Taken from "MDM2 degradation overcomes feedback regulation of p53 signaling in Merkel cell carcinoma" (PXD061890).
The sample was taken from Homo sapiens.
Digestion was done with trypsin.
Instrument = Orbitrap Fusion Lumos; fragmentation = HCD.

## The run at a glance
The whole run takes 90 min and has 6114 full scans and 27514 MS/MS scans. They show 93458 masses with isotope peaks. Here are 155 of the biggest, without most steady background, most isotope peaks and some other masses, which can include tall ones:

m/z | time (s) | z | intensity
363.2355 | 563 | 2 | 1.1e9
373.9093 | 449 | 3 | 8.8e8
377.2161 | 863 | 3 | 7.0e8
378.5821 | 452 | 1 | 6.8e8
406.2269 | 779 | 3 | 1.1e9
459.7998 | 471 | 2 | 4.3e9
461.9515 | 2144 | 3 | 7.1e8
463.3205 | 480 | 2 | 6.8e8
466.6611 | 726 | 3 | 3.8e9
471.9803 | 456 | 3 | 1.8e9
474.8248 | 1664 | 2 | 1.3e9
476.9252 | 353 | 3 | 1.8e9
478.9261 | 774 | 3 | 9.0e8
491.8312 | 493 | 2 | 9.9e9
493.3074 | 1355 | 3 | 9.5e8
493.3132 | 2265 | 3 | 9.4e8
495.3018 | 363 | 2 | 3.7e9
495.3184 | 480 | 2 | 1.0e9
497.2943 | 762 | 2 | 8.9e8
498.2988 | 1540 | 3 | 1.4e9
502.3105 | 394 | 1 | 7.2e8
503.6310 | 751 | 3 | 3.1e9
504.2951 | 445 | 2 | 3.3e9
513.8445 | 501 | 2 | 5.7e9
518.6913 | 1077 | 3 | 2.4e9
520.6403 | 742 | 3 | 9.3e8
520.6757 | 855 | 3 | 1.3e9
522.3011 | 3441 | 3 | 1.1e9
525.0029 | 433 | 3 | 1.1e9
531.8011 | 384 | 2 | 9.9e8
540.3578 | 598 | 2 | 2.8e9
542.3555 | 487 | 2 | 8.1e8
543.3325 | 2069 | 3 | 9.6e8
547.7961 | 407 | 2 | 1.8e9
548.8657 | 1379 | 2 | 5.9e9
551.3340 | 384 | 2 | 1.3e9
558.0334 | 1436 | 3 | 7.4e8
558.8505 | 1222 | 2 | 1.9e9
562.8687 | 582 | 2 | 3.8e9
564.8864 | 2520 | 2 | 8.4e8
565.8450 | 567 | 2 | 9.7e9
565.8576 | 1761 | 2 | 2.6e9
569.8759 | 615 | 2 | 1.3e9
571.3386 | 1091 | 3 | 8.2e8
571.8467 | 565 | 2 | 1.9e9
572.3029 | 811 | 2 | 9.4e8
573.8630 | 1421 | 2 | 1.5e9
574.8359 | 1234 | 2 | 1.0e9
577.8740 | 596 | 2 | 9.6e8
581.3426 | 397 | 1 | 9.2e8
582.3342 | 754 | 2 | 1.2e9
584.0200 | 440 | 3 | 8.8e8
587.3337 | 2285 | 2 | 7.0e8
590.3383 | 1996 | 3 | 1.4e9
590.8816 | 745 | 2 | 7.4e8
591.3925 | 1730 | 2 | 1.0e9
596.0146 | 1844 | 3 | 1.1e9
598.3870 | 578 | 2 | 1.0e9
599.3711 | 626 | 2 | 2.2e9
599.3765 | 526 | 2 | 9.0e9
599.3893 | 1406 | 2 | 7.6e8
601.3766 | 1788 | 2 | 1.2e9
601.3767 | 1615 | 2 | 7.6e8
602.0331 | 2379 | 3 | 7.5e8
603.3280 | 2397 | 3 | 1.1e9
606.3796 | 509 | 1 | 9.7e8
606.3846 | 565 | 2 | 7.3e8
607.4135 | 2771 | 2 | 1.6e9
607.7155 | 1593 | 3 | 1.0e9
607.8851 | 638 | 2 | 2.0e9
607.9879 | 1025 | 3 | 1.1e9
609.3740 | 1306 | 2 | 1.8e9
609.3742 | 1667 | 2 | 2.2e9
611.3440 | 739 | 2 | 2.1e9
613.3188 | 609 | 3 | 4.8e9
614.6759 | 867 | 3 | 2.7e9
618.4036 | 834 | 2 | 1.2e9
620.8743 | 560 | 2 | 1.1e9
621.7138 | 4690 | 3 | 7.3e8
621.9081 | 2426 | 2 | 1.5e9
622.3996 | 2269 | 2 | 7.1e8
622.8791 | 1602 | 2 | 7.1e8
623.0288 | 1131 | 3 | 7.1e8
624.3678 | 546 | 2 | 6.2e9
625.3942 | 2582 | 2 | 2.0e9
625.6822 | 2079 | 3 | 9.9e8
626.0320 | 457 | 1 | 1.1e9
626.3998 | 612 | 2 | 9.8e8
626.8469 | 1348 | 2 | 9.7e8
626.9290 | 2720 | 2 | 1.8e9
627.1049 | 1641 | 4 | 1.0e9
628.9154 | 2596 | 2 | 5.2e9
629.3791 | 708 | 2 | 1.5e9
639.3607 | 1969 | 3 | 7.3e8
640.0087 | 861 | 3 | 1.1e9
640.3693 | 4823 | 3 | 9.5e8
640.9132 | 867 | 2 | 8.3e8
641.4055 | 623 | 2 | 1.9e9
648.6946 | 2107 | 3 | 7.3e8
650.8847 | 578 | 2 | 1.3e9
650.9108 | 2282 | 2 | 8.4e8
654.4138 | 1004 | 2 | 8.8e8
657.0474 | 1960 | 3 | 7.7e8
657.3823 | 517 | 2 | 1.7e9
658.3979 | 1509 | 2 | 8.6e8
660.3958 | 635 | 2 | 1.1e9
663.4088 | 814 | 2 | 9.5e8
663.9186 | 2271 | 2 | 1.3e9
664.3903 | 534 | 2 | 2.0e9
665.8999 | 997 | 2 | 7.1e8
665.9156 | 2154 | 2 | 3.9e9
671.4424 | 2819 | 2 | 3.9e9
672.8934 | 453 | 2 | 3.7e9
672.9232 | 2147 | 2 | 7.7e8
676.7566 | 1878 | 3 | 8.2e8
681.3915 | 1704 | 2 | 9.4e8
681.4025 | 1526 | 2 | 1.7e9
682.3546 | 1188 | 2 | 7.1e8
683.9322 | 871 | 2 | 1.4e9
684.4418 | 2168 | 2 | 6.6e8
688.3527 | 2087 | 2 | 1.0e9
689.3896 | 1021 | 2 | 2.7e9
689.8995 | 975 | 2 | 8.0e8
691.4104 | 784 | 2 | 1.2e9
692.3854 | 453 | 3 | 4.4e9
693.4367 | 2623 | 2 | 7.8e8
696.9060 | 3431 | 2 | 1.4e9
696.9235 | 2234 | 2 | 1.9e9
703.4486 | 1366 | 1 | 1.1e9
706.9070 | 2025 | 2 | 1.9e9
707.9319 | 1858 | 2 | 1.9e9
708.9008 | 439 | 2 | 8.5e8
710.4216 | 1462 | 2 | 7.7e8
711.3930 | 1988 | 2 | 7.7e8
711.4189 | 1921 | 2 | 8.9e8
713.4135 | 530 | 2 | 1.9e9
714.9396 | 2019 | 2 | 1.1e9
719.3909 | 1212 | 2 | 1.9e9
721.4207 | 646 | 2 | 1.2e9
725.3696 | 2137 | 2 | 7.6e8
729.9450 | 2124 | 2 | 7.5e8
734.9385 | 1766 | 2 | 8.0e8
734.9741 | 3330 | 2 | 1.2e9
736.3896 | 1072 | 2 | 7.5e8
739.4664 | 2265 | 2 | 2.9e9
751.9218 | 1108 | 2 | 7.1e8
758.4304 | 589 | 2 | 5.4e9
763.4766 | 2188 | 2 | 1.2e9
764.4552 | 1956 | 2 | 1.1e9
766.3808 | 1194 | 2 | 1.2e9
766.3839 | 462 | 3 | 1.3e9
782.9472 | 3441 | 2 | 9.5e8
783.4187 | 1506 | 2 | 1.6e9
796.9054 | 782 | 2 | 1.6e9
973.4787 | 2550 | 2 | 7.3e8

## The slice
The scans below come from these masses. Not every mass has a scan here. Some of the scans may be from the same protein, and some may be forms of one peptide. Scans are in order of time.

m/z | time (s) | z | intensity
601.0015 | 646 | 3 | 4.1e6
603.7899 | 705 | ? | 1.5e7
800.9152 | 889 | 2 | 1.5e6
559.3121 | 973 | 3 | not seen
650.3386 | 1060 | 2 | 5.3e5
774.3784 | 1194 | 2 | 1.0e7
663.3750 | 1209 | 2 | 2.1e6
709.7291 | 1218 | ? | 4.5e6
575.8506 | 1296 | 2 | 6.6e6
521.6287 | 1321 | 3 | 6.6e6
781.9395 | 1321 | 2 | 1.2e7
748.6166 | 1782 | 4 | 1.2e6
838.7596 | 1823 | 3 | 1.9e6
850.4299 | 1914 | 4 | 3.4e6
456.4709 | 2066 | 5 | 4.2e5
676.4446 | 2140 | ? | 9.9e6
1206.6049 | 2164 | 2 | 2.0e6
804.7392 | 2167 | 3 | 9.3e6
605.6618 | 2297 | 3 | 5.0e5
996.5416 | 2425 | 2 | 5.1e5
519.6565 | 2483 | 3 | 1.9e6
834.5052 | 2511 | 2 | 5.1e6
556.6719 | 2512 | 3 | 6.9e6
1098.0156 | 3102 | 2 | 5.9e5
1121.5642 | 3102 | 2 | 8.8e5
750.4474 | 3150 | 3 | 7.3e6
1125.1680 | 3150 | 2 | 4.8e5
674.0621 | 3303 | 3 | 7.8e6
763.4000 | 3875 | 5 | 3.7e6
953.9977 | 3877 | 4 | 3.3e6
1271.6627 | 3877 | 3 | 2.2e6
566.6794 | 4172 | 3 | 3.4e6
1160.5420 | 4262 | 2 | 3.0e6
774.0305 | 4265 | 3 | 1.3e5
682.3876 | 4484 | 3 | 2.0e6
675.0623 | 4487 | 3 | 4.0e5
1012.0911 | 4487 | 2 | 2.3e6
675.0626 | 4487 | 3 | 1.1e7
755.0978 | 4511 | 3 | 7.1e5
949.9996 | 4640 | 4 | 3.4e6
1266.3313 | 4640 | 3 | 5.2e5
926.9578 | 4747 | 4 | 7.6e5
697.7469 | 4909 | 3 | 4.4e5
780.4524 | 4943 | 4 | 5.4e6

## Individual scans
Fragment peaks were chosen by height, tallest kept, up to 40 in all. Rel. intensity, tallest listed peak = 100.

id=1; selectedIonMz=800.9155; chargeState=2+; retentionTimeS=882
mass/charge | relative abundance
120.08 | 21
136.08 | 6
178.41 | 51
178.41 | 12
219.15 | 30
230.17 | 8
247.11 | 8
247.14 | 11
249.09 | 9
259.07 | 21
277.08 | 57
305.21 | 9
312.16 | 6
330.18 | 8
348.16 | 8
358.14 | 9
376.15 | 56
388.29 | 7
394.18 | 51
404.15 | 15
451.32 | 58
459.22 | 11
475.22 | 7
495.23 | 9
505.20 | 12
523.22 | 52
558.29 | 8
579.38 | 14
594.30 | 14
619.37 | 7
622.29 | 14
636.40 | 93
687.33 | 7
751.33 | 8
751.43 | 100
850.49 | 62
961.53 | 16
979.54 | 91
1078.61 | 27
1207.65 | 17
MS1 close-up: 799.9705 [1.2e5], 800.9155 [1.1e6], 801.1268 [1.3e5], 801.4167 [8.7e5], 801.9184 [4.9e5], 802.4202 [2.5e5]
Explained peaks: 120.08 [F immonium], 219.15 [a2], 247.11 [VM(ox) internal], 247.14 [b2], 249.09 [M(ox)E-28 internal], 259.07 [M(ox)E-18 internal], 277.08 [M(ox)E internal], 305.21 [tag ion], 330.18 [b3-64], 358.14 [VM(ox)E-18 internal], 376.15 [VM(ox)E internal], 394.18 [b3], 451.32 [y1], 459.22 [b4-64], 475.22 [VM(ox)EV internal], 495.23 [a4], 505.20 [M(ox)EVE internal], 523.22 [b4], 558.29 [b5-64], 579.38 [y2], 594.30 [a5], 619.37 [y3-17], 622.29 [b5], 636.40 [y3], 687.33 [b6-64], 751.33 [b6], 751.43 [y4], 850.49 [y5], 961.53 [y6-18], 979.54 [y6], 1078.61 [y7], 1207.65 [y8]
Likeliest peptide: FVM(ox)EVEVDGQK(tmtpro), probability 99%
Protein: Interleukin enhancer-binding factor 3 (ILF3, Q12906) (or a close relative)

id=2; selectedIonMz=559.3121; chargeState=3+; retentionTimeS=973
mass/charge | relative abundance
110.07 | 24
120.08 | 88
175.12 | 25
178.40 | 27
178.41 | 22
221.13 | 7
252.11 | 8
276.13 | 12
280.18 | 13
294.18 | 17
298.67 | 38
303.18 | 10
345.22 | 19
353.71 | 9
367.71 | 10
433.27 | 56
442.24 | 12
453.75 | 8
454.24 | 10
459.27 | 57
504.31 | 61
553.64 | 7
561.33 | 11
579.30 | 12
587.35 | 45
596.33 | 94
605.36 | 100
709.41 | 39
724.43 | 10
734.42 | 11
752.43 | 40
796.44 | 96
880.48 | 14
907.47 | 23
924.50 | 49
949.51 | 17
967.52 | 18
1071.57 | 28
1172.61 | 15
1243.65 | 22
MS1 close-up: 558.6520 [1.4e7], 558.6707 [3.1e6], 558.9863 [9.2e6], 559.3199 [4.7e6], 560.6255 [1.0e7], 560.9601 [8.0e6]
Explained peaks: 110.07 [H immonium], 120.08 [F immonium], 175.12 [y1], 252.11 [HN internal], 276.13 [FQ internal], 298.67 [y5^2+], 345.22 [y3], 433.27 [b1], 442.24 [y4-17], 453.75 [y8-18^2+], 454.24 [y8-17^2+], 459.27 [y4], 504.31 [b2], 553.64 [precursor-17^3+], 579.30 [y5-17], 587.35 [b3-18], 596.33 [y5], 605.36 [b3], 709.41 [y6], 724.43 [a4], 734.42 [b4-18], 752.43 [b4], 796.44 [y7], 880.48 [b5], 907.47 [y8-17], 924.50 [y8], 949.51 [b6-18], 967.52 [b6], 1071.57 [y9], 1172.61 [y10], 1243.65 [y11]
Likeliest peptide: (tmtpro)-QATFQSLHNGLR, probability 99%
Protein: Death domain-containing protein CRADD (CRADD, P78560)

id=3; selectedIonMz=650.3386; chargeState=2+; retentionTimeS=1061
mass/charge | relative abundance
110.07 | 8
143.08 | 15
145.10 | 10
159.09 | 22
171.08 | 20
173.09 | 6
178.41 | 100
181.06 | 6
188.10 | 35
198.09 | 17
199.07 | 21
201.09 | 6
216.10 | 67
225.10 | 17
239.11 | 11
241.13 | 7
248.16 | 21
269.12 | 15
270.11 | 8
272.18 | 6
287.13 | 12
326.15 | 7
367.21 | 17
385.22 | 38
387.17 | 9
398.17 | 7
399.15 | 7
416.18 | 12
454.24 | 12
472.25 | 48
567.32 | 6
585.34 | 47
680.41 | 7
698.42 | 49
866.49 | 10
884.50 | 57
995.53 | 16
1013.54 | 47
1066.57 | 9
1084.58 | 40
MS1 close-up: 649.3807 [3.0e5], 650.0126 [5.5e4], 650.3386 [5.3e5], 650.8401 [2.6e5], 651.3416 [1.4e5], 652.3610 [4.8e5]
Explained peaks: no assignments
Likeliest peptide: no peptide assigned

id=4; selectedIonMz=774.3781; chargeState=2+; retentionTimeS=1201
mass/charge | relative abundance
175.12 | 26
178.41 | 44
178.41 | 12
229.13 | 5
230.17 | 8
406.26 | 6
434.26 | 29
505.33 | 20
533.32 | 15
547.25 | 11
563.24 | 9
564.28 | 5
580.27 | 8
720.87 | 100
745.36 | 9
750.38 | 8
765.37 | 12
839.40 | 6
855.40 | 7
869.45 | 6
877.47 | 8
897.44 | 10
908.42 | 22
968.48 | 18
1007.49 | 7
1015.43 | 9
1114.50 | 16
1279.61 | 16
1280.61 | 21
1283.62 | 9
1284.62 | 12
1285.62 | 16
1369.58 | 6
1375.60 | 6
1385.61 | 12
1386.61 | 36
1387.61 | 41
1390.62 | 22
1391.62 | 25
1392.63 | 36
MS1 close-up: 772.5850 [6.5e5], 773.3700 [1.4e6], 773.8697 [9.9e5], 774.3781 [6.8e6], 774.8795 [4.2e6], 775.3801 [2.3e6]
Explained peaks: 175.12 [y1], 406.26 [a1], 434.26 [b1], 505.33 [a2], 533.32 [b2], 563.24 [y4-17], 580.27 [y4], 750.38 [b4], 765.37 [precursor-18^2+], 855.40 [y7], 869.45 [a5], 897.44 [b5], 968.48 [b6], 1015.43 [y8], 1114.50 [y9]
Likeliest peptide: (tmtpro)-EVC(cam)GFAP(ox)YER, probability 70%
Protein: Large ribosomal subunit protein eL36 (RPL36, Q9Y3U8), if the peptide is right

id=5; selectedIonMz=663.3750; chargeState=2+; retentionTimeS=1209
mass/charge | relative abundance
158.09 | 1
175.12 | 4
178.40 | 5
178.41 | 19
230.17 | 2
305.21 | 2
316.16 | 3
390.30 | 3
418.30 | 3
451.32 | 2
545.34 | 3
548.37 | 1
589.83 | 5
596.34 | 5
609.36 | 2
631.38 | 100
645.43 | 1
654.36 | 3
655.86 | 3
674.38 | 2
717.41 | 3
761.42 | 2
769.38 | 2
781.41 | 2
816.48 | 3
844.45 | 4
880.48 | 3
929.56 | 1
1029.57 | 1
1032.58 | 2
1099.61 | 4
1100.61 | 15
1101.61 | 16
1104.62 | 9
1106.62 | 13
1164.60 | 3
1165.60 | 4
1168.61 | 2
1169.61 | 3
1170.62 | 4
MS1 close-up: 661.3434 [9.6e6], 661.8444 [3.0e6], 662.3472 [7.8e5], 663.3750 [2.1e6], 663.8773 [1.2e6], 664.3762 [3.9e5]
Explained peaks: 158.09 [y1-17], 175.12 [y1], 305.21 [tag ion], 316.16 [y3-17], 390.30 [a1], 418.30 [b1], 545.34 [y5], 631.38 [precursor-64^2+], 654.36 [precursor-18^2+], 674.38 [y6], 717.41 [b4-64], 761.42 [y7], 781.41 [b4], 816.48 [b5-64], 844.45 [y8-64], 880.48 [b5], 929.56 [b6-64]
Likeliest peptide: (tmtpro)-LM(ox)SEVLTGR, probability 90%
Protein: Trichoplein keratin filament-binding protein (TCHP, Q9BT92)

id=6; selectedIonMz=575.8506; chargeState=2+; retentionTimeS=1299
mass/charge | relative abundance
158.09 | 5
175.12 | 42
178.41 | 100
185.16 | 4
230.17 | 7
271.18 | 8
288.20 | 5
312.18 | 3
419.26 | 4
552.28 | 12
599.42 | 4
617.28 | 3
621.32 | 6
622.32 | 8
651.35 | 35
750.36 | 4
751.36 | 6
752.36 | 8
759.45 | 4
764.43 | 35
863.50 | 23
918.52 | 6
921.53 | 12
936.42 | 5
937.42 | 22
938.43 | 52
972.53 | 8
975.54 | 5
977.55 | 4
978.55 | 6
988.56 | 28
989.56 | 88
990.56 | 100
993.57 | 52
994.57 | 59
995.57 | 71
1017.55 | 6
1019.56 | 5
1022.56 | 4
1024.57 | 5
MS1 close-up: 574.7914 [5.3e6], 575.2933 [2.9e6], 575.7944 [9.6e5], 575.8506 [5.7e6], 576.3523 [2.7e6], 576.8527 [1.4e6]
Explained peaks: 158.09 [y1-17], 175.12 [y1], 271.18 [y2-17], 288.20 [y2], 552.28 [b2], 599.42 [y5], 651.35 [b3], 759.45 [y6], 764.43 [b4], 863.50 [b5]
Likeliest peptide: (tmtpro)-SC(cam)VIVLR, probability 50% or (tmtpro)-SC(cam)VIVIR, probability 50%
The sequence fits with Ile and with Leu.
Protein: Interleukin enhancer-binding factor 3 (ILF3, Q12906) (or a close relative)

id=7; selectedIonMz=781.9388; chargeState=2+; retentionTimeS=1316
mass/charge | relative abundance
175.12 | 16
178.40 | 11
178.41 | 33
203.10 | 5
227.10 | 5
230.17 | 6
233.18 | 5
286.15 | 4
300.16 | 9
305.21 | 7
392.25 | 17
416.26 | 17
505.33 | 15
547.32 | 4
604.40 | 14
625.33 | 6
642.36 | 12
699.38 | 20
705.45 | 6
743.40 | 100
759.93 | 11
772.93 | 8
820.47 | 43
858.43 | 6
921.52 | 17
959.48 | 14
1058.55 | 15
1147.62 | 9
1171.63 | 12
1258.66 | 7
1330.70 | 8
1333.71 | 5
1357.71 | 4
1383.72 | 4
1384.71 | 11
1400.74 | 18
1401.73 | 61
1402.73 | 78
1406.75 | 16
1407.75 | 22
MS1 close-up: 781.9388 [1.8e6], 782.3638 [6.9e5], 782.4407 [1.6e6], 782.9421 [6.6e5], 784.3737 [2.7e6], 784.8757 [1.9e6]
Explained peaks: 175.12 [y1], 227.10 [PE internal], 286.15 [y2-17], 305.21 [tag ion], 392.25 [b1], 416.26 [y3], 505.33 [b2], 604.40 [b3], 625.33 [y5-17], 642.36 [y5], 705.45 [b4], 743.40 [y6], 772.93 [precursor-18^2+], 820.47 [b5], 858.43 [y7], 921.52 [b6], 959.48 [y8], 1058.55 [y9], 1147.62 [b8], 1171.63 [y10]
Likeliest peptide: (tmtpro)-SIVTDTPELQR, probability 99%
Protein: Isoform 2 of Nebulette (NEBL, O76041-2)

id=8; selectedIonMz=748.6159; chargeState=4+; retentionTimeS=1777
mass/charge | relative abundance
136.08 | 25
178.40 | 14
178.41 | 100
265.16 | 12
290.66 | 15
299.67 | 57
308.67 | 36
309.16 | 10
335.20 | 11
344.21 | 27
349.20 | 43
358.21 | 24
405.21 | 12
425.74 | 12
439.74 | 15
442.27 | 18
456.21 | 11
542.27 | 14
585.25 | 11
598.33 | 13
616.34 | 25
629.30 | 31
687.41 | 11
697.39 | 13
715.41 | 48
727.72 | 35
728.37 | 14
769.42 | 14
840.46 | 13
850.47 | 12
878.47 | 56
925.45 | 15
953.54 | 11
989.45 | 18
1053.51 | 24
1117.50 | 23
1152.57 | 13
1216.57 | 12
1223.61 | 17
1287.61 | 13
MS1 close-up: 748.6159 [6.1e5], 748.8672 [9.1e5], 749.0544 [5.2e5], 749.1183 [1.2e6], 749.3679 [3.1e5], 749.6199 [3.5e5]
Explained peaks: 136.08 [Y immonium], 265.16 [b2^2+], 299.67 [b3-18^2+], 308.67 [b3^2+], 349.20 [b4-18^2+], 358.21 [b4^2+], 405.21 [y3], 439.74 [b5^2+], 442.27 [b1], 456.21 [PTQE internal], 542.27 [y4], 585.25 [PTQEE internal], 598.33 [b3-18], 616.34 [b3], 629.30 [y5], 687.41 [a4], 697.39 [b4-18], 715.41 [b4], 728.37 [y6], 850.47 [a5], 878.47 [b5], 925.45 [y8-64], 989.45 [y8], 1053.51 [y9-64], 1117.50 [y9], 1152.57 [y10-64], 1216.57 [y10], 1223.61 [y11-64], 1287.61 [y11]
Likeliest peptide: (tmtpro)-HSSVYPTQEELEAVQNM(ox)VSHTER, probability 99%
Protein: Interleukin enhancer-binding factor 3 (ILF3, Q12906)

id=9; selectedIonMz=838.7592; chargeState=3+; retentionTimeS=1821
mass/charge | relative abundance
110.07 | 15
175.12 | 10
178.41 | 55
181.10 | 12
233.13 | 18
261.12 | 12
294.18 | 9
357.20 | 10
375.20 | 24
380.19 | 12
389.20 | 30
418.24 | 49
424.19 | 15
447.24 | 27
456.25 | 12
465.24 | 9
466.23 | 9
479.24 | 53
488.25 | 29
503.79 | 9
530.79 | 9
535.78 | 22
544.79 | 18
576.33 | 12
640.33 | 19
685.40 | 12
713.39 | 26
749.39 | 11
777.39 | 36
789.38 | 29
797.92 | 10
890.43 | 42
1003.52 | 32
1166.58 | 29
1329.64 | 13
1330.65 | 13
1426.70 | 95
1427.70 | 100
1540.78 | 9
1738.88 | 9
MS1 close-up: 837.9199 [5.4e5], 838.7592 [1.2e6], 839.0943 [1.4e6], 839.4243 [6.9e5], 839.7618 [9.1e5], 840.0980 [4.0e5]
Explained peaks: 110.07 [H immonium], 175.12 [y1], 233.13 [PY-28 internal], 261.12 [PY internal], 380.19 [b4-18^2+], 389.20 [b4^2+], 418.24 [y4], 424.19 [PYY internal], 479.24 [b6-18^2+], 488.25 [b6^2+], 535.78 [b7-18^2+], 544.79 [b7^2+], 576.33 [b3-64], 640.33 [b3], 713.39 [b4-64], 749.39 [a4], 777.39 [b4], 789.38 [y8], 890.43 [y9], 1003.52 [y10], 1166.58 [y11], 1329.64 [y12], 1330.65 [y12 isotope], 1426.70 [y13], 1427.70 [y13 isotope]
Likeliest peptide: (tmtpro)-M(ox)TSHPTLPYYLTGAQDGSVR, probability 99%
Protein: DmX-like protein 1 (DMXL1, Q9Y485)

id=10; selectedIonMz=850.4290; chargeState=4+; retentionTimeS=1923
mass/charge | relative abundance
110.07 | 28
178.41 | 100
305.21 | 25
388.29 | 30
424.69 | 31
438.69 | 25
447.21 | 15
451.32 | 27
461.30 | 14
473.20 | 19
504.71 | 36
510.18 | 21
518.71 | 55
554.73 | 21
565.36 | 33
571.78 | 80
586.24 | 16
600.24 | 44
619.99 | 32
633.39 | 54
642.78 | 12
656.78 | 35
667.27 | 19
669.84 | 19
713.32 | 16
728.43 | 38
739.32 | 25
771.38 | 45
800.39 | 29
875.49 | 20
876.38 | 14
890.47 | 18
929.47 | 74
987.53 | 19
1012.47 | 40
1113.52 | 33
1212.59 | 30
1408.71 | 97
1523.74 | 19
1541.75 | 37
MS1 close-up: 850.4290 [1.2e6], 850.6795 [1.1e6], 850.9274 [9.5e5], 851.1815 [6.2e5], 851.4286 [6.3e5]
Explained peaks: 110.07 [H immonium], 305.21 [tag ion], 438.69 [b4^2+], 451.32 [y1], 518.71 [b5^2+], 565.36 [y2], 600.24 [b6^2+], 619.99 [b9^3+], 656.78 [b7^2+], 667.27 [PPDNNE internal], 713.32 [b8^2+], 728.43 [y3], 739.32 [b3], 771.38 [y10^2+], 875.49 [y4], 876.38 [b4], 929.47 [b9^2+], 987.53 [y11^2+], 1523.74 [y10-18], 1541.75 [y10]
Likeliest peptide: (tmtpro)-C(cam)C(cam)NHC(cam)YLIK(tmtpro)PPDNNEFYNK(tmtpro), probability 99%
Protein: Chromodomain-helicase-DNA-binding protein 1 (CHD1, O14646)

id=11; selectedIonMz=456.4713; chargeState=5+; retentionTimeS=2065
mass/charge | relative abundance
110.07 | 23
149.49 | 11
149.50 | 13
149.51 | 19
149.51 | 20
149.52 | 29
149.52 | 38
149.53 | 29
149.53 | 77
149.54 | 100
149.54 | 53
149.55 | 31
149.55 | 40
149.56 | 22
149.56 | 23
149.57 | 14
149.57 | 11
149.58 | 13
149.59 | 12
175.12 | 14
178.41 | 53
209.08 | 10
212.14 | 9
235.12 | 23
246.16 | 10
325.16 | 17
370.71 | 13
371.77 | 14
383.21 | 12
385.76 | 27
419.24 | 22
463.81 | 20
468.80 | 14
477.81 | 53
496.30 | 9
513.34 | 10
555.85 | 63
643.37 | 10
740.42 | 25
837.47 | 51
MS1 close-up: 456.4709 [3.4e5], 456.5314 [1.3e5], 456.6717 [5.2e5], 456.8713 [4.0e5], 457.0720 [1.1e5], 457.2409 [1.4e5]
Explained peaks: 110.07 [H immonium], 175.12 [y1], 246.16 [y2], 370.71 [y6^2+], 383.21 [y3], 385.76 [b4^2+], 419.24 [y7^2+], 468.80 [b6-18^2+], 477.81 [b6^2+], 496.30 [y4], 555.85 [b8^2+], 643.37 [y5], 740.42 [y6], 837.47 [y7]
Likeliest peptide: (tmtpro)-RPVLPSVGPPHPPFLHAR, probability 99%
Protein: Coiled-coil domain-containing protein 120 (CCDC120, Q96HB5)

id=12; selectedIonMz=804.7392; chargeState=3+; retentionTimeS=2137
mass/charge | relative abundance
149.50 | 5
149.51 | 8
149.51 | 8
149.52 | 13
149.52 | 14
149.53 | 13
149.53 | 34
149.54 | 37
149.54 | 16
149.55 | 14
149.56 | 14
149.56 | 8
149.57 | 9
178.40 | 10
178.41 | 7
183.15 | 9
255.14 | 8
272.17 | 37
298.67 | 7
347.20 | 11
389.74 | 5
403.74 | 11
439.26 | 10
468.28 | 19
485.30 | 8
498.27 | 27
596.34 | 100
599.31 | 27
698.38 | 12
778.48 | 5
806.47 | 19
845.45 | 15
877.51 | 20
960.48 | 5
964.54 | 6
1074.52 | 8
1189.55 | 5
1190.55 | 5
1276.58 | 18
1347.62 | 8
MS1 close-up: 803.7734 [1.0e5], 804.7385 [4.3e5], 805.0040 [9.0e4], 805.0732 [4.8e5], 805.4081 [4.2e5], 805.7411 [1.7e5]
Explained peaks: 255.14 [y2-17], 272.17 [y2], 468.28 [b1], 498.27 [y4], 596.34 [b2], 599.31 [y5], 698.38 [y6], 778.48 [a4], 806.47 [b4], 845.45 [y7], 877.51 [b5], 960.48 [y8], 964.54 [b6], 1074.52 [y9], 1189.55 [y10], 1190.55 [y10 isotope], 1276.58 [y11], 1347.62 [y12]
Likeliest peptide: (tmtpro)-YQPLASTASDNDFVTPEPR, probability 99%
Protein: Condensin complex subunit 1 (NCAPD2, Q15021)

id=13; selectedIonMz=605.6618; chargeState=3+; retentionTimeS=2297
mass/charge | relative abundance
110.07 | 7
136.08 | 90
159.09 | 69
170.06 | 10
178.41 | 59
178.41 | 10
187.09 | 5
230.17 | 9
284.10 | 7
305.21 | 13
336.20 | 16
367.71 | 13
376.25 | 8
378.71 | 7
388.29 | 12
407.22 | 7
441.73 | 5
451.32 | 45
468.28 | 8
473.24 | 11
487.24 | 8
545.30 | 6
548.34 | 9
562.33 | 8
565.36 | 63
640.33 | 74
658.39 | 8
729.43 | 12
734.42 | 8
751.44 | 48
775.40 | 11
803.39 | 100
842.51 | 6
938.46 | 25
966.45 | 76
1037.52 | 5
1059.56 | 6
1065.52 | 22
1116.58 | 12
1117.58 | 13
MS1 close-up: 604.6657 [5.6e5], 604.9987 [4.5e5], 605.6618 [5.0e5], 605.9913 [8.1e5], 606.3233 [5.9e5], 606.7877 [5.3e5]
Explained peaks: 110.07 [H immonium], 159.09 [W immonium], 305.21 [tag ion], 376.25 [b1], 378.71 [b4^2+], 407.22 [b5^2+], 487.24 [b6^2+], 545.30 [y5], 562.33 [b2], 658.39 [y6], 729.43 [y7], 842.51 [y8], 1059.56 [y10], 1116.58 [y11], 1117.58 [y11 isotope]
Likeliest peptide: (tmtpro)-AWHGGC(cam)LALAELGR, probability 99%
Protein: Tubulin-specific chaperone D (TBCD, Q9BTW9)

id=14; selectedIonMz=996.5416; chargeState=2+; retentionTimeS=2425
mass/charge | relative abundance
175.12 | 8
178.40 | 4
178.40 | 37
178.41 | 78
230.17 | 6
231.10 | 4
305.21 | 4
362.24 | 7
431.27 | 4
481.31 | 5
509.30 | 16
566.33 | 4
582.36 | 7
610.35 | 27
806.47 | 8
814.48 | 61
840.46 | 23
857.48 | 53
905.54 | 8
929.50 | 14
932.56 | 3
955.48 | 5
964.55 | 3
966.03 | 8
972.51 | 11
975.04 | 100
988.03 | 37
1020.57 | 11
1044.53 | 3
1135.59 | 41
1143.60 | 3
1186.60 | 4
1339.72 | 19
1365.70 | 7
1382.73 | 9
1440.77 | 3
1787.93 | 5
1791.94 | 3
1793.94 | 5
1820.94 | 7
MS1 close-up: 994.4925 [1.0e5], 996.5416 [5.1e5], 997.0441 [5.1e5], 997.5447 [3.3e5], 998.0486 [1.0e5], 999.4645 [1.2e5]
Explained peaks: 175.12 [y1], 231.10 [TE internal], 305.21 [tag ion], 362.24 [b1], 431.27 [y3], 481.31 [a2], 509.30 [b2], 582.36 [a3], 610.35 [b3], 806.47 [b5], 840.46 [y7-17], 857.48 [y7], 905.54 [b6], 955.48 [y8-17], 972.51 [y8], 988.03 [precursor-17^2+], 1020.57 [b7], 1135.59 [b8], 1186.60 [y10], 1365.70 [y12-17], 1382.73 [y12]
Likeliest peptide: (tmtpro)-GFTPVVDDPVTER(cit)VR, probability 80%
Protein: Isoform 2 of Nebulette (NEBL, O76041-2) (or a close relative), if the peptide is right

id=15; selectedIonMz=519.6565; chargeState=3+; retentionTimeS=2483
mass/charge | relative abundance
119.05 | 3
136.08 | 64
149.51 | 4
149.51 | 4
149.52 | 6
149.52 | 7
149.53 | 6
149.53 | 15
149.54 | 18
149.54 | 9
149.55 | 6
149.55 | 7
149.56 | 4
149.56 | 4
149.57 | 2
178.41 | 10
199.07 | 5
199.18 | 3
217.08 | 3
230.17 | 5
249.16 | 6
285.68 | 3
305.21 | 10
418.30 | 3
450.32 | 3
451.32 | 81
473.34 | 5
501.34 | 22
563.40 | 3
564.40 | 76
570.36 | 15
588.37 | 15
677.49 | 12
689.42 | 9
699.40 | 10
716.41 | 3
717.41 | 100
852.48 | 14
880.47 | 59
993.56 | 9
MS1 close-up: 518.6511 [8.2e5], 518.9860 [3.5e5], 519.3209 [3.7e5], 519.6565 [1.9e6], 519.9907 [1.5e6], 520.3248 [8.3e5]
Explained peaks: no assignments
Likeliest peptide: unassigned

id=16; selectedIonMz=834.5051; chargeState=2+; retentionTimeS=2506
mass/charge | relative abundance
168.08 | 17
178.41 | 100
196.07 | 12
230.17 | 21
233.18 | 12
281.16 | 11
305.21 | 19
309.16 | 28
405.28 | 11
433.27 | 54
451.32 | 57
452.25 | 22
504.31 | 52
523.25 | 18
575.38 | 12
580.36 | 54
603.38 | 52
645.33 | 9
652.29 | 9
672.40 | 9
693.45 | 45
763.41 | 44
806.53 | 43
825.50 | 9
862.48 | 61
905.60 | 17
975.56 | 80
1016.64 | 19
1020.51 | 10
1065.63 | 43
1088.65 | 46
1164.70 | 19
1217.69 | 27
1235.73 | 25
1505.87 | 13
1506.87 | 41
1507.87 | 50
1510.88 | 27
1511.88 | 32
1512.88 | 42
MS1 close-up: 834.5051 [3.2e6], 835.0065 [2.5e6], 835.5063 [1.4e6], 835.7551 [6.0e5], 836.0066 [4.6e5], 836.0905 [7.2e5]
Explained peaks: 305.21 [tag ion], 405.28 [a1], 433.27 [b1], 451.32 [y1], 504.31 [b2], 575.38 [a3], 580.36 [y2], 603.38 [b3], 693.45 [y3], 763.41 [b4], 806.53 [y4], 825.50 [precursor-18^2+], 862.48 [b5], 905.60 [y5], 975.56 [b6], 1065.63 [y6], 1088.65 [b7], 1164.70 [y7], 1217.69 [b8], 1235.73 [y8]
Likeliest peptide: (tmtpro)-QAVC(cam)VLIEK(tmtpro), probability 99%
Protein: Tubulin-specific chaperone D (TBCD, Q9BTW9)

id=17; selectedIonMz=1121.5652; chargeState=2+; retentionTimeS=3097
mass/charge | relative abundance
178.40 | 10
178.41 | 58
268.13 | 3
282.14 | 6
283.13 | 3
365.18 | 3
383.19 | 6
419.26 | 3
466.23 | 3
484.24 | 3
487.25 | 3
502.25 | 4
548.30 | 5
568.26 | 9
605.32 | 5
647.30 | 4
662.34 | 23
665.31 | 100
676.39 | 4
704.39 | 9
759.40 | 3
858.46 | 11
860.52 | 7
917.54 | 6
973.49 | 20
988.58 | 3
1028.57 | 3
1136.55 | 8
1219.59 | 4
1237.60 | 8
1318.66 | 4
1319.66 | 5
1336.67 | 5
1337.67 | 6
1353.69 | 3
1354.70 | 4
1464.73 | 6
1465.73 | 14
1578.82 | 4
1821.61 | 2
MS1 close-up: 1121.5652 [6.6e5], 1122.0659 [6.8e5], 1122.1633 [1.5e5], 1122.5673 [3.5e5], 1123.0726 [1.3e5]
Explained peaks: 282.14 [PPS internal], 283.13 [y2], 383.19 [PPST internal], 419.26 [b1], 484.24 [PPSTT internal], 548.30 [b2], 568.26 [y5], 647.30 [y6-18], 662.34 [b3], 665.31 [y6], 759.40 [b4], 858.46 [b5], 973.49 [b6], 1136.55 [b7], 1219.59 [b8-18], 1237.60 [b8], 1318.66 [b9-18], 1319.66 [b9-18 isotope], 1336.67 [b9], 1337.67 [b9 isotope], 1464.73 [b10], 1465.73 [y13-18]
Likeliest peptide: (tmtpro)-NENPVDYTVQIPPSTTY, probability 99%
Protein: Interleukin enhancer-binding factor 3 (ILF3, Q12906)

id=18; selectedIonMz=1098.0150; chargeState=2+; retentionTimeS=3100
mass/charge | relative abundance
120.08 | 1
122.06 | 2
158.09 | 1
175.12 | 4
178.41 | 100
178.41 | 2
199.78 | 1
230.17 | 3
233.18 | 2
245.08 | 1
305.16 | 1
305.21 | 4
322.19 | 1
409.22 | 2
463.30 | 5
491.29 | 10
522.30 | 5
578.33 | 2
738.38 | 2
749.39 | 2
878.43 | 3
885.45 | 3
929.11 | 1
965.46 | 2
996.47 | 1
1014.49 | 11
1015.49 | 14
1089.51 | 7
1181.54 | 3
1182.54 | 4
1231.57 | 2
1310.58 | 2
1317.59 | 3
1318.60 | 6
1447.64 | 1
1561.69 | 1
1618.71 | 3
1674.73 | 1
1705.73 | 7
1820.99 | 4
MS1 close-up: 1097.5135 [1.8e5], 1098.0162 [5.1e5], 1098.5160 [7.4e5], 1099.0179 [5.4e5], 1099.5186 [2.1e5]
Explained peaks: 120.08 [F immonium], 158.09 [y1-17], 175.12 [y1], 305.16 [y2-17], 305.21 [tag ion], 322.19 [y2], 409.22 [y3], 463.30 [a1], 491.29 [b1], 522.30 [y4], 578.33 [b2], 738.38 [y6], 749.39 [b4], 878.43 [b5], 885.45 [y7], 965.46 [b6], 996.47 [y8-18], 1014.49 [y8], 1015.49 [y8 isotope], 1089.51 [precursor-17^2+], 1181.54 [b8], 1182.54 [b8 isotope], 1310.58 [b9], 1317.59 [y11], 1318.60 [y11 isotope]
Likeliest peptide: (tmtpro)-WSGNESTDEFSELSFR, probability 99%
Protein: Leucine-rich repeat and calponin homology domain-containing protein 4 (LRCH4, O75427)

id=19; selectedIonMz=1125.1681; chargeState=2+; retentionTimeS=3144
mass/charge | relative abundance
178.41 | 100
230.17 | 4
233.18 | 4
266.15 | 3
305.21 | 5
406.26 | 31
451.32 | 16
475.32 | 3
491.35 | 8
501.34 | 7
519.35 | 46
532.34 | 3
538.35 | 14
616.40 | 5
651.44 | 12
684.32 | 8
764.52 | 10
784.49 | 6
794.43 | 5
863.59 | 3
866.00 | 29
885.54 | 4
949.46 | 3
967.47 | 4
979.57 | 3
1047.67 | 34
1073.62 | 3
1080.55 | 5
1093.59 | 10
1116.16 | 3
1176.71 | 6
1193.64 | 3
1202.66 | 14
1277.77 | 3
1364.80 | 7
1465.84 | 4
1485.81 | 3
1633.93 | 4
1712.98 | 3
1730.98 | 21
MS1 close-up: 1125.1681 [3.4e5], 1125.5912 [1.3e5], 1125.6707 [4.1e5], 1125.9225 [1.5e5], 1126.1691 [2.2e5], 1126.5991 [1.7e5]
Explained peaks: 266.15 [PPA internal], 305.21 [tag ion], 406.26 [b1], 451.32 [y1], 491.35 [a2], 501.34 [b2-18], 519.35 [b2], 538.35 [y2], 616.40 [b3], 651.44 [y3], 764.52 [y4], 784.49 [b5], 863.59 [y5], 866.00 [y14^2+], 885.54 [b6], 1047.67 [y7], 1073.62 [b8], 1116.16 [precursor-18^2+], 1176.71 [y8], 1202.66 [b9], 1277.77 [y9], 1364.80 [y10], 1465.84 [y11], 1485.81 [b12], 1633.93 [y13], 1712.98 [y14-18], 1730.98 [y14]
Likeliest peptide: (tmtpro)-TLPPATSTEPSVILSK(tmtpro), probability 99%
Protein: Protein LYRIC (MTDH, Q86UE4)

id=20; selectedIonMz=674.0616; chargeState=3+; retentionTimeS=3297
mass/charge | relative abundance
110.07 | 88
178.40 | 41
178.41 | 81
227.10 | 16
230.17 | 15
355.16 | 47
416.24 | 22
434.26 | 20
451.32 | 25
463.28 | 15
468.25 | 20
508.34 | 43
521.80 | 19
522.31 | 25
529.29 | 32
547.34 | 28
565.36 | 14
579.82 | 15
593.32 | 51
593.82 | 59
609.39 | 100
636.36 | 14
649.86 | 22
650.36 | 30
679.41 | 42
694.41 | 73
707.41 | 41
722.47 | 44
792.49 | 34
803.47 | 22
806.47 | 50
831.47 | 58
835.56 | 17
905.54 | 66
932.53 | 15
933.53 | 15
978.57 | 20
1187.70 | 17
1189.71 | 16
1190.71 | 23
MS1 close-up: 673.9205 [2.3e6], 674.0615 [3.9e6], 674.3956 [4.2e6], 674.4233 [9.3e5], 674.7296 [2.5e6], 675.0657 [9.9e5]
Explained peaks: 110.07 [H immonium], 451.32 [y1], 463.28 [b2], 521.80 [b7^2+], 565.36 [y2], 679.41 [y3], 707.41 [b4], 792.49 [y4], 806.47 [b5], 905.54 [b6], 978.57 [y5]
Likeliest peptide: (tmtpro)-TGPFVVHWLNNK(tmtpro), probability 99%
Protein: DmX-like protein 1 (DMXL1, Q9Y485)

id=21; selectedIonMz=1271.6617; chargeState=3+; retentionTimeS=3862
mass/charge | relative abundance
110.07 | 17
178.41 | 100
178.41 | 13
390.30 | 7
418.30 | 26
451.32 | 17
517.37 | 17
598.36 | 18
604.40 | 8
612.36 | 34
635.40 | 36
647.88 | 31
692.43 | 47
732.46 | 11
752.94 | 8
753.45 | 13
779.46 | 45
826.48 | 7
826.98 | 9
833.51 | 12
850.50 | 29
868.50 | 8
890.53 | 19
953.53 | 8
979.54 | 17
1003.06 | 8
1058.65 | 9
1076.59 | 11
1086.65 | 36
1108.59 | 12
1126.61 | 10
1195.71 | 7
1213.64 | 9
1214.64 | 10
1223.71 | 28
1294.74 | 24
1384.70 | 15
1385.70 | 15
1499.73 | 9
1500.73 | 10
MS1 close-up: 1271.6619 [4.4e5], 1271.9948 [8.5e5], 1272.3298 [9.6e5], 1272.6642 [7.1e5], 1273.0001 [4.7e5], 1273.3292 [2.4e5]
Explained peaks: 110.07 [H immonium], 390.30 [a1], 418.30 [b1], 451.32 [y1], 517.37 [b2], 604.40 [b3], 612.36 [b9^2+], 635.40 [y3], 647.88 [b10^2+], 692.43 [y4], 732.46 [b4], 752.94 [b12^2+], 753.45 [b12^2+ isotope], 779.46 [y5], 826.48 [b13^2+], 826.98 [b13^2+ isotope], 833.51 [b5], 850.50 [y6], 890.53 [b6], 979.54 [y7], 1058.65 [a8], 1086.65 [b8], 1108.59 [y8-18], 1126.61 [y8], 1195.71 [a9], 1213.64 [y9], 1214.64 [y9 isotope], 1223.71 [b9], 1294.74 [b10], 1384.70 [y11], 1385.70 [y11 isotope], 1499.73 [y12], 1500.73 [y12 isotope]
Likeliest peptide: (tmtpro)-LVSQTGPVHAPIFTM(ox)SVEVDGNSFEASGPSK(tmtpro), probability 99%
Protein: Interleukin enhancer-binding factor 3 (ILF3, Q12906)

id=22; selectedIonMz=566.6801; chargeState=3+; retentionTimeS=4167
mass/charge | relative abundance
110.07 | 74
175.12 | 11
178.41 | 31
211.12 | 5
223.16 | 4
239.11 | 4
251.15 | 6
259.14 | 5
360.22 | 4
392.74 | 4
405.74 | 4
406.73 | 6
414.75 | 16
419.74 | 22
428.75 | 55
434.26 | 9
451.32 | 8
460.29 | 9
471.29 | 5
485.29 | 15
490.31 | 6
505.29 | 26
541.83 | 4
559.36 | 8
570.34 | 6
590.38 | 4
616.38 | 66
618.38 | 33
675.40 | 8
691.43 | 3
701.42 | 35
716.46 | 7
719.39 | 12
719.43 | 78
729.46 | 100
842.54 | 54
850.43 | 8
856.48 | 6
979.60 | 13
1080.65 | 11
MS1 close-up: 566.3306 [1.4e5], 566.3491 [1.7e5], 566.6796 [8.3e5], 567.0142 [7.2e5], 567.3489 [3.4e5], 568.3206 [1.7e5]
Explained peaks: 110.07 [H immonium], 175.12 [y1], 211.12 [TH-28 internal], 223.16 [HL-28 internal], 239.11 [TH internal], 251.15 [HL internal], 259.14 [y2-17], 419.74 [b5-18^2+], 428.75 [b5^2+], 434.26 [b1], 460.29 [y4], 485.29 [b6^2+], 490.31 [y9^2+], 505.29 [b2], 541.83 [b7^2+], 559.36 [y5], 570.34 [b8^2+], 590.38 [a3], 616.38 [y6], 618.38 [b3], 691.43 [a4], 701.42 [b4-18], 719.43 [b4], 729.46 [y7], 842.54 [y8], 856.48 [b5], 979.60 [y9], 1080.65 [y10]
Likeliest peptide: (tmtpro)-EAITHLLGVALTR, probability 99%
Protein: Condensin complex subunit 1 (NCAPD2, Q15021)

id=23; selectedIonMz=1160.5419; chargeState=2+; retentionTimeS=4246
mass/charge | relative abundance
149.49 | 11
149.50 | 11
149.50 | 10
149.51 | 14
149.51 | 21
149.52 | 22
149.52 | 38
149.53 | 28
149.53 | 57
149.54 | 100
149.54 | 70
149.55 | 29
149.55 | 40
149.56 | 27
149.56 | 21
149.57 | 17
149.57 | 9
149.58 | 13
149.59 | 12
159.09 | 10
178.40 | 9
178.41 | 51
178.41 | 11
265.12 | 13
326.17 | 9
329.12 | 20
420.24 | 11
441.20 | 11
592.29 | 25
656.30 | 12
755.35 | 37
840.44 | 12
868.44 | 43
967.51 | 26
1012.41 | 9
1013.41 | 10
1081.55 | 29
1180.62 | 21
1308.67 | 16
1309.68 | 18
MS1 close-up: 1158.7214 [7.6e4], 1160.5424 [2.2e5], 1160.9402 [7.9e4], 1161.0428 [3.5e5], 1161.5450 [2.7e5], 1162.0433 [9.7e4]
Explained peaks: 159.09 [W immonium], 265.12 [y2-64], 326.17 [PID internal], 329.12 [y2], 420.24 [b1], 441.20 [PIDD internal], 592.29 [b3], 755.35 [b4], 840.44 [a5], 868.44 [b5], 967.51 [b6], 1012.41 [y8], 1013.41 [y8 isotope], 1081.55 [b7], 1180.62 [b8], 1308.67 [b9], 1309.68 [b9 isotope]
Likeliest peptide: (tmtpro)-DGDYIVNVQPIDDGWM(ox)Y, probability 99%
Protein: Isoform 2 of Nebulette (NEBL, O76041-2) (or a close relative)

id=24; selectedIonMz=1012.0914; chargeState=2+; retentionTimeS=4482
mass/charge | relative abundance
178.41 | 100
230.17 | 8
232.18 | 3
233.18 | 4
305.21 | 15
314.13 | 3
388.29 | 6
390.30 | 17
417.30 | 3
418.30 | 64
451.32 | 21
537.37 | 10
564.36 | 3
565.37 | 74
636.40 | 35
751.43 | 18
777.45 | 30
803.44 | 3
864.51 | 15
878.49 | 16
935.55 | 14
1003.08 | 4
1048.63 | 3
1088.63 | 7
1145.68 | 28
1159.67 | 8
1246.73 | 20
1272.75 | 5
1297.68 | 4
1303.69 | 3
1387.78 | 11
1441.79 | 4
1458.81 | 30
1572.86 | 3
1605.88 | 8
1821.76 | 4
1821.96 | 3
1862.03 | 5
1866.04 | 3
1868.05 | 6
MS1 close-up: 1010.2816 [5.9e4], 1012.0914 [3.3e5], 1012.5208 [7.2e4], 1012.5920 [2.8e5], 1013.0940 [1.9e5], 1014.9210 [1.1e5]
Explained peaks: 305.21 [tag ion], 314.13 [PDT internal], 390.30 [a1], 418.30 [b1], 451.32 [y1], 537.37 [a2], 565.37 [b2], 636.40 [y3], 751.43 [y4], 777.45 [b4], 803.44 [y12^2+], 864.51 [y5], 878.49 [b5], 935.55 [y6], 1003.08 [precursor-18^2+], 1048.63 [y7], 1088.63 [b7], 1145.68 [y8], 1159.67 [b8], 1246.73 [y9], 1272.75 [b9], 1387.78 [b10], 1441.79 [y11-17], 1458.81 [b11], 1572.86 [b12], 1605.88 [y12]
Likeliest peptide: (tmtpro)-LFPDTPLALDANK(tmtpro), probability 99%
Protein: Interleukin enhancer-binding factor 3 (ILF3, Q12906)

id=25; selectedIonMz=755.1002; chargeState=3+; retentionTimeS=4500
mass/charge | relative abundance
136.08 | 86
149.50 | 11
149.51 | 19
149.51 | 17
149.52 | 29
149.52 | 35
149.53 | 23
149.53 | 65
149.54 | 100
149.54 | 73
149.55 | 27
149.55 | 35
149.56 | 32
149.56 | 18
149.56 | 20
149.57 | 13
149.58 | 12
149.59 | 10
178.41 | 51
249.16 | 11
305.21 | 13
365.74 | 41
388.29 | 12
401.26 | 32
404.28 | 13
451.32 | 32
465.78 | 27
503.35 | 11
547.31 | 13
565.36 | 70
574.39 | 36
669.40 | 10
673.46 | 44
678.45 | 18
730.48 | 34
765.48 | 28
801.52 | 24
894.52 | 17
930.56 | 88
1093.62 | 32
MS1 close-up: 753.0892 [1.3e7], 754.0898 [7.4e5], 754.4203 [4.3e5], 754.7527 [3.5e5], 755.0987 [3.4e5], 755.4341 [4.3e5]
Explained peaks: 136.08 [Y immonium], 305.21 [tag ion], 404.28 [b1], 451.32 [y1], 503.35 [b2], 565.36 [y2], 574.39 [b3], 673.46 [b4], 678.45 [y3], 730.48 [b5], 765.48 [y4], 801.52 [b6], 894.52 [y5], 930.56 [b7], 1093.62 [b8]
Likeliest peptide: (tmtpro)-VVAVGAEYYLESLNK(tmtpro), probability 99%
Protein: NADH dehydrogenase [ubiquinone] 1 beta subcomplex subunit 3 (NDUFB3, O43676)

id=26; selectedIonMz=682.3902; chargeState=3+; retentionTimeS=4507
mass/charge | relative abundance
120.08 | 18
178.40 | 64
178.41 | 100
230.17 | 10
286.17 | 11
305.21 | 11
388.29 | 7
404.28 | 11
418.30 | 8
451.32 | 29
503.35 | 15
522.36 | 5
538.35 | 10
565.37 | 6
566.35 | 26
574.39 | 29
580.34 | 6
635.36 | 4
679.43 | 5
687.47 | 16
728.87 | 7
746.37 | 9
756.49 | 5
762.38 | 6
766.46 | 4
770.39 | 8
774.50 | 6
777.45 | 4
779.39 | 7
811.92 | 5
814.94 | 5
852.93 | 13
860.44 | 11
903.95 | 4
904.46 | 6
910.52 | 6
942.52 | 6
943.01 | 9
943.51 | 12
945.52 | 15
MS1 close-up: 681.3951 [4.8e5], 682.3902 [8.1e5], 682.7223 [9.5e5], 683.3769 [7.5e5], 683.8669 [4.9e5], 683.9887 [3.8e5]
Explained peaks: 120.08 [F immonium], 305.21 [tag ion], 418.30 [b1], 451.32 [y1], 565.37 [b2], 777.45 [b4]
Likeliest peptide: (tmtpro)-LFPDTPLALDANK(tmtpro) + a sodium ion in place of a proton (+21.982 Da) (site open), probability 40%
Protein: Interleukin enhancer-binding factor 3 (ILF3, Q12906), if the peptide is right

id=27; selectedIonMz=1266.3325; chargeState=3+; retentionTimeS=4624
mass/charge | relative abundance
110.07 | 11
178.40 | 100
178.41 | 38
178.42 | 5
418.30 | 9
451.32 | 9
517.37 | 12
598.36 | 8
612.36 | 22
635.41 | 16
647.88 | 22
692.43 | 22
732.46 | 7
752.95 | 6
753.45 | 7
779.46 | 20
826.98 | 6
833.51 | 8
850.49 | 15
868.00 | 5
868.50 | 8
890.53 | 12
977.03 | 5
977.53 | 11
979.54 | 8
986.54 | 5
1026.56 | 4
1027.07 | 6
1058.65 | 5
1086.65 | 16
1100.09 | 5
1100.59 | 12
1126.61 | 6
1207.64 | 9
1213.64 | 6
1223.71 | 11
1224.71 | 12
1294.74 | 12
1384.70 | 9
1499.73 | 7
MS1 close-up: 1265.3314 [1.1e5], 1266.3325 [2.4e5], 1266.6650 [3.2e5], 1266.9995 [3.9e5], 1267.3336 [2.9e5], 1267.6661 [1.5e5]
Relative to scan 21, the neutral mass is about 15.99 Da lighter. Recurring here: scan 21's y4, y5, y6, y7, y8, y9, y11 and y12.
Explained peaks: 110.07 [H immonium], 418.30 [b1], 451.32 [y1], 517.37 [b2], 612.36 [b9^2+], 635.41 [y3], 647.88 [b10^2+], 692.43 [y4], 732.46 [b4], 752.95 [b12^2+], 753.45 [b12^2+ isotope], 779.46 [y5], 833.51 [b5], 850.49 [y6], 868.00 [b14-18^2+], 868.50 [b14-18^2+ isotope], 890.53 [b6], 977.03 [b16-18^2+], 977.53 [b16-17^2+], 979.54 [y7], 1026.56 [b17-18^2+], 1027.07 [b17-17^2+], 1058.65 [a8], 1086.65 [b8], 1100.09 [b18^2+], 1100.59 [b18^2+ isotope], 1126.61 [y8], 1213.64 [y9], 1223.71 [b9], 1224.71 [b9 isotope], 1294.74 [b10], 1384.70 [y11], 1499.73 [y12]
Likeliest peptide: (tmtpro)-LVSQTGPVHAPIFTMSVEVDGNSFEASGPSK(tmtpro), probability 99%
Protein: Interleukin enhancer-binding factor 3 (ILF3, Q12906)

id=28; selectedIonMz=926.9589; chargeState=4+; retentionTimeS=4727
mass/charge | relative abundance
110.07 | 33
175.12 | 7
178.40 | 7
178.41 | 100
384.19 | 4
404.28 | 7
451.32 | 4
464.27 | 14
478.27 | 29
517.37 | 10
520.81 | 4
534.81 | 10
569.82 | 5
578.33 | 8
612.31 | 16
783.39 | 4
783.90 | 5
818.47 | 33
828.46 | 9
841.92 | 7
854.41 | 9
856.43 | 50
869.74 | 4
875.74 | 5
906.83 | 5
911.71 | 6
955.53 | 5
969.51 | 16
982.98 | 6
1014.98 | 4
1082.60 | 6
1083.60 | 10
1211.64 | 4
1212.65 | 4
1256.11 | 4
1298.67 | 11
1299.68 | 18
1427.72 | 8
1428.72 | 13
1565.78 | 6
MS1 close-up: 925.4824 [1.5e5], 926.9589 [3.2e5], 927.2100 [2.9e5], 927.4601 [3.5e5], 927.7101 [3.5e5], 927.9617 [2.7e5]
Explained peaks: 110.07 [H immonium], 175.12 [y1], 384.19 [y3-17], 404.28 [b1], 478.27 [b5^2+], 517.37 [b2], 534.81 [b6^2+], 578.33 [b7^2+], 612.31 [y5], 783.90 [b10^2+], 818.47 [b4], 856.43 [y7], 955.53 [b5], 969.51 [y8], 1082.60 [y9], 1211.64 [y10], 1212.65 [y10 isotope], 1298.67 [y11], 1299.68 [y11 isotope], 1427.72 [y12], 1428.72 [y12 isotope]
Likeliest peptide: (tmtpro)-VIWDHLSTM(ox)YDM(ox)QALHESEILPFPNPER, probability 99%
Protein: MRG/MORF4L-binding protein (MRGBP, Q9NV56)

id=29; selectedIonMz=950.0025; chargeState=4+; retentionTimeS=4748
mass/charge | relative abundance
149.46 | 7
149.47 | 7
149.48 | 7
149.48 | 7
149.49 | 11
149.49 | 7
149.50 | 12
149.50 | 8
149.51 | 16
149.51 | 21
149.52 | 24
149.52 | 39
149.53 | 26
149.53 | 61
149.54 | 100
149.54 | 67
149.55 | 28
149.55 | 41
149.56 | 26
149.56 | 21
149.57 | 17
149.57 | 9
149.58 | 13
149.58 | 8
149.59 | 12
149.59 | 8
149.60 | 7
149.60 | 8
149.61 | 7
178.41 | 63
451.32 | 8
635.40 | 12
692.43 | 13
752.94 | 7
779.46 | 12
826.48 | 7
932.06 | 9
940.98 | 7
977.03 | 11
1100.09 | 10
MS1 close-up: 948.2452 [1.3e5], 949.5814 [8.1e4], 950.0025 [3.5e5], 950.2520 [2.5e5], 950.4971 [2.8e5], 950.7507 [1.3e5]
Same neutral mass as scan 27, at another charge, but 2 min later. Shared peaks include that scan's b12^2+, b18^2+, y1, y3, y4 and y5.
Explained peaks: 451.32 [y1], 635.40 [y3], 692.43 [y4], 752.94 [b12^2+], 779.46 [y5], 826.48 [b13^2+], 977.03 [b16-18^2+], 1100.09 [b18^2+]
Likeliest peptide: (tmtpro)-LVSQTGPVHAPIFTMSVEVDGNSFEASGPSK(tmtpro), probability 60%
Protein: Interleukin enhancer-binding factor 3 (ILF3, Q12906), if the peptide is right

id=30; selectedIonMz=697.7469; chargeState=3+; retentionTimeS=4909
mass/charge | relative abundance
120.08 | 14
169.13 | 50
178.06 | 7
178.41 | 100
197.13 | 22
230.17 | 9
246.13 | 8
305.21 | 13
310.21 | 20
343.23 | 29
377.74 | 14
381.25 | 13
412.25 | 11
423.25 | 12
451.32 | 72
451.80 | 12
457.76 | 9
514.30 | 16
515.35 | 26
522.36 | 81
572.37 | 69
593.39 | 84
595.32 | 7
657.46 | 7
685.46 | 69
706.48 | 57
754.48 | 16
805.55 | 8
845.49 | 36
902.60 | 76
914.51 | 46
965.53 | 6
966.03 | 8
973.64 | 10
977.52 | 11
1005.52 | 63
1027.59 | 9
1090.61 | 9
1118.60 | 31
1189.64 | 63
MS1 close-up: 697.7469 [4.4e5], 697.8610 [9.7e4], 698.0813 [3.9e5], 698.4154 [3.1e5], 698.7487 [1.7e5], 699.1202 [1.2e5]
Explained peaks: 169.13 [PV-28 internal], 197.13 [PV internal], 305.21 [tag ion], 310.21 [PVL internal], 381.25 [IAPV internal], 451.32 [y1], 451.80 [y6^2+], 515.35 [b2], 522.36 [y2], 572.37 [b3], 593.39 [y3], 657.46 [a4], 685.46 [b4], 706.48 [y4], 805.55 [y5], 845.49 [b5], 902.60 [y6], 973.64 [y7], 977.52 [a6], 1005.52 [b6], 1090.61 [a7], 1118.60 [b7], 1189.64 [b8]
Likeliest peptide: (tmtpro)-PIGLC(cam)C(cam)IAPVLAAK(tmtpro), probability 99%
Protein: Glutamine amidotransferase-like class 1 domain-containing protein 3, mitochondrial (GATD3, P0DPI2)

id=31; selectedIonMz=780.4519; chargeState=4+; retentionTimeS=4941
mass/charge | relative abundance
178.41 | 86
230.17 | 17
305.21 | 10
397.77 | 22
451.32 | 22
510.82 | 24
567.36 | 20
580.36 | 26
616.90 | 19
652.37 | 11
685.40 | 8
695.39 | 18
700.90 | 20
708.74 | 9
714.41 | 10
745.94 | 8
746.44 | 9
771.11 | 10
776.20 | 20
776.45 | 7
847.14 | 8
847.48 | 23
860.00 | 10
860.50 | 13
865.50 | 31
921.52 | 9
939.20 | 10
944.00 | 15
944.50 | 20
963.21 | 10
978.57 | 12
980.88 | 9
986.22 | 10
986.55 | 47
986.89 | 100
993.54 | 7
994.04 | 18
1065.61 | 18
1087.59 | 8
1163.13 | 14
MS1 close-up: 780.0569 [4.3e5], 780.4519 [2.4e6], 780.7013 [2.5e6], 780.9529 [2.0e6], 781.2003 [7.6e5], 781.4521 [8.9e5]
Explained peaks: no assignments
Likeliest peptide: no peptide assigned

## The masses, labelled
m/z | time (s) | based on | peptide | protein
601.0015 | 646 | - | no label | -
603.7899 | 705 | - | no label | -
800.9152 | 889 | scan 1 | FVM(ox)EVEVDGQK(tmtpro) | ILF3 (or a close relative)
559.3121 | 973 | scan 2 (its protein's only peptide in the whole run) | (tmtpro)-QATFQSLHNGLR | CRADD (rests on one peptide)
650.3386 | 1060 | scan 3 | no label | -
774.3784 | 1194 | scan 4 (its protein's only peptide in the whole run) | (tmtpro)-EVC(cam)GFAP(ox)YER (uncertain) | RPL36, if the peptide is right (rests on one peptide)
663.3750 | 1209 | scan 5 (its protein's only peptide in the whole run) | (tmtpro)-LM(ox)SEVLTGR | TCHP (rests on one peptide)
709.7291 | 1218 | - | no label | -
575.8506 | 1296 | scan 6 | (tmtpro)-SC(cam)VIVLR (I or L uncertain) | ILF3 (or a close relative)
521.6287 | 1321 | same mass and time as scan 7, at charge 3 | (tmtpro)-SIVTDTPELQR | NEBL
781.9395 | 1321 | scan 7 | (tmtpro)-SIVTDTPELQR | NEBL
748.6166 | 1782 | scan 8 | (tmtpro)-HSSVYPTQEELEAVQNM(ox)VSHTER | ILF3
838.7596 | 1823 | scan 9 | (tmtpro)-M(ox)TSHPTLPYYLTGAQDGSVR | DMXL1
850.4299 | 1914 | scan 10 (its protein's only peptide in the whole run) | (tmtpro)-C(cam)C(cam)NHC(cam)YLIK(tmtpro)PPDNNEFYNK(tmtpro) | CHD1 (rests on one peptide)
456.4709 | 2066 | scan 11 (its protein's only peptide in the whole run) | (tmtpro)-RPVLPSVGPPHPPFLHAR | CCDC120 (rests on one peptide)
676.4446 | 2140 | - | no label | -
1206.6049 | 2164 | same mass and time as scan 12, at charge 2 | (tmtpro)-YQPLASTASDNDFVTPEPR | NCAPD2
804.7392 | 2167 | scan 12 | (tmtpro)-YQPLASTASDNDFVTPEPR | NCAPD2
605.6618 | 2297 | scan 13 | (tmtpro)-AWHGGC(cam)LALAELGR | TBCD
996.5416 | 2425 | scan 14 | (tmtpro)-GFTPVVDDPVTER(cit)VR (uncertain) | NEBL (or a close relative), if the peptide is right
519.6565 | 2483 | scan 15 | no label | -
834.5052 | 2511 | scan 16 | (tmtpro)-QAVC(cam)VLIEK(tmtpro) | TBCD
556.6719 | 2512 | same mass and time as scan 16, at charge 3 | (tmtpro)-QAVC(cam)VLIEK(tmtpro) | TBCD
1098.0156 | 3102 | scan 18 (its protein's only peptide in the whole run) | (tmtpro)-WSGNESTDEFSELSFR | LRCH4 (rests on one peptide)
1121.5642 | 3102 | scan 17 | (tmtpro)-NENPVDYTVQIPPSTTY | ILF3
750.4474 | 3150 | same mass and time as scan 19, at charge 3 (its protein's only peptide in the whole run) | (tmtpro)-TLPPATSTEPSVILSK(tmtpro) | MTDH (rests on one peptide)
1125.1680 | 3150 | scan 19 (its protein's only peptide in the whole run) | (tmtpro)-TLPPATSTEPSVILSK(tmtpro) | MTDH (rests on one peptide)
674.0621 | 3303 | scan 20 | (tmtpro)-TGPFVVHWLNNK(tmtpro) | DMXL1
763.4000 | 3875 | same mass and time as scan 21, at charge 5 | (tmtpro)-LVSQTGPVHAPIFTM(ox)SVEVDGNSFEASGPSK(tmtpro) | ILF3
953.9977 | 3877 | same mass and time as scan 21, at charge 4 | (tmtpro)-LVSQTGPVHAPIFTM(ox)SVEVDGNSFEASGPSK(tmtpro) | ILF3
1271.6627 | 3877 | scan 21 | (tmtpro)-LVSQTGPVHAPIFTM(ox)SVEVDGNSFEASGPSK(tmtpro) | ILF3
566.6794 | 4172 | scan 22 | (tmtpro)-EAITHLLGVALTR | NCAPD2
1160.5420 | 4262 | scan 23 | (tmtpro)-DGDYIVNVQPIDDGWM(ox)Y | NEBL (or a close relative)
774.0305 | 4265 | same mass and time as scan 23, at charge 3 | (tmtpro)-DGDYIVNVQPIDDGWM(ox)Y | NEBL (or a close relative)
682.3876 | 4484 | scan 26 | (tmtpro)-LFPDTPLALDANK(tmtpro) with a sodium ion in place of a proton (+21.982 Da); the site is not settled (only a guess) | ILF3, if the peptide is right
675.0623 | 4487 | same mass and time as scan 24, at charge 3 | (tmtpro)-LFPDTPLALDANK(tmtpro) | ILF3
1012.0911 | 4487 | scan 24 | (tmtpro)-LFPDTPLALDANK(tmtpro) | ILF3
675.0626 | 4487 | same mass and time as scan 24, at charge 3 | (tmtpro)-LFPDTPLALDANK(tmtpro) | ILF3
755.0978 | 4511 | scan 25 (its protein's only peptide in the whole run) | (tmtpro)-VVAVGAEYYLESLNK(tmtpro) | NDUFB3 (rests on one peptide)
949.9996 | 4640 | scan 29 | (tmtpro)-LVSQTGPVHAPIFTMSVEVDGNSFEASGPSK(tmtpro) (uncertain) | ILF3, if the peptide is right
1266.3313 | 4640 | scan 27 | (tmtpro)-LVSQTGPVHAPIFTMSVEVDGNSFEASGPSK(tmtpro) | ILF3
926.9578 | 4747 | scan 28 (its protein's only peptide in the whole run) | (tmtpro)-VIWDHLSTM(ox)YDM(ox)QALHESEILPFPNPER | MRGBP (rests on one peptide)
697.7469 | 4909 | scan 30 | (tmtpro)-PIGLC(cam)C(cam)IAPVLAAK(tmtpro) | GATD3
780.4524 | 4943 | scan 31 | no label | -

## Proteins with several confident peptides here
- Scans 1, 6, 8, 17, 21, 24 and 27: 6 peptides of Interleukin enhancer-binding factor 3 (ILF3, Q12906). These scans cover residues 18-40, 225-231, 349-365, 420-450, 555-565 and 588-600 of its 894 residues. 2 of the peptides could also come from a close relative. Scans 26 and 29 may belong here too.
- Scans 7 and 23: 2 peptides of Isoform 2 of Nebulette (NEBL, O76041-2). These scans cover residues 99-109 and 233-249 of its 270 residues. 1 of the peptides could also come from a close relative. Scan 14 may belong here too.
- Scans 9 and 20: 2 peptides of DmX-like protein 1 (DMXL1, Q9Y485). These scans cover residues 387-398 and 2750-2769 of its 3027 residues.
- Scans 12 and 22: 2 peptides of Condensin complex subunit 1 (NCAPD2, Q15021). These scans cover residues 221-233 and 1325-1343 of its 1401 residues.
- Scans 13 and 16: 2 peptides of Tubulin-specific chaperone D (TBCD, Q9BTW9). These scans cover residues 415-428 and 678-686 of its 1192 residues.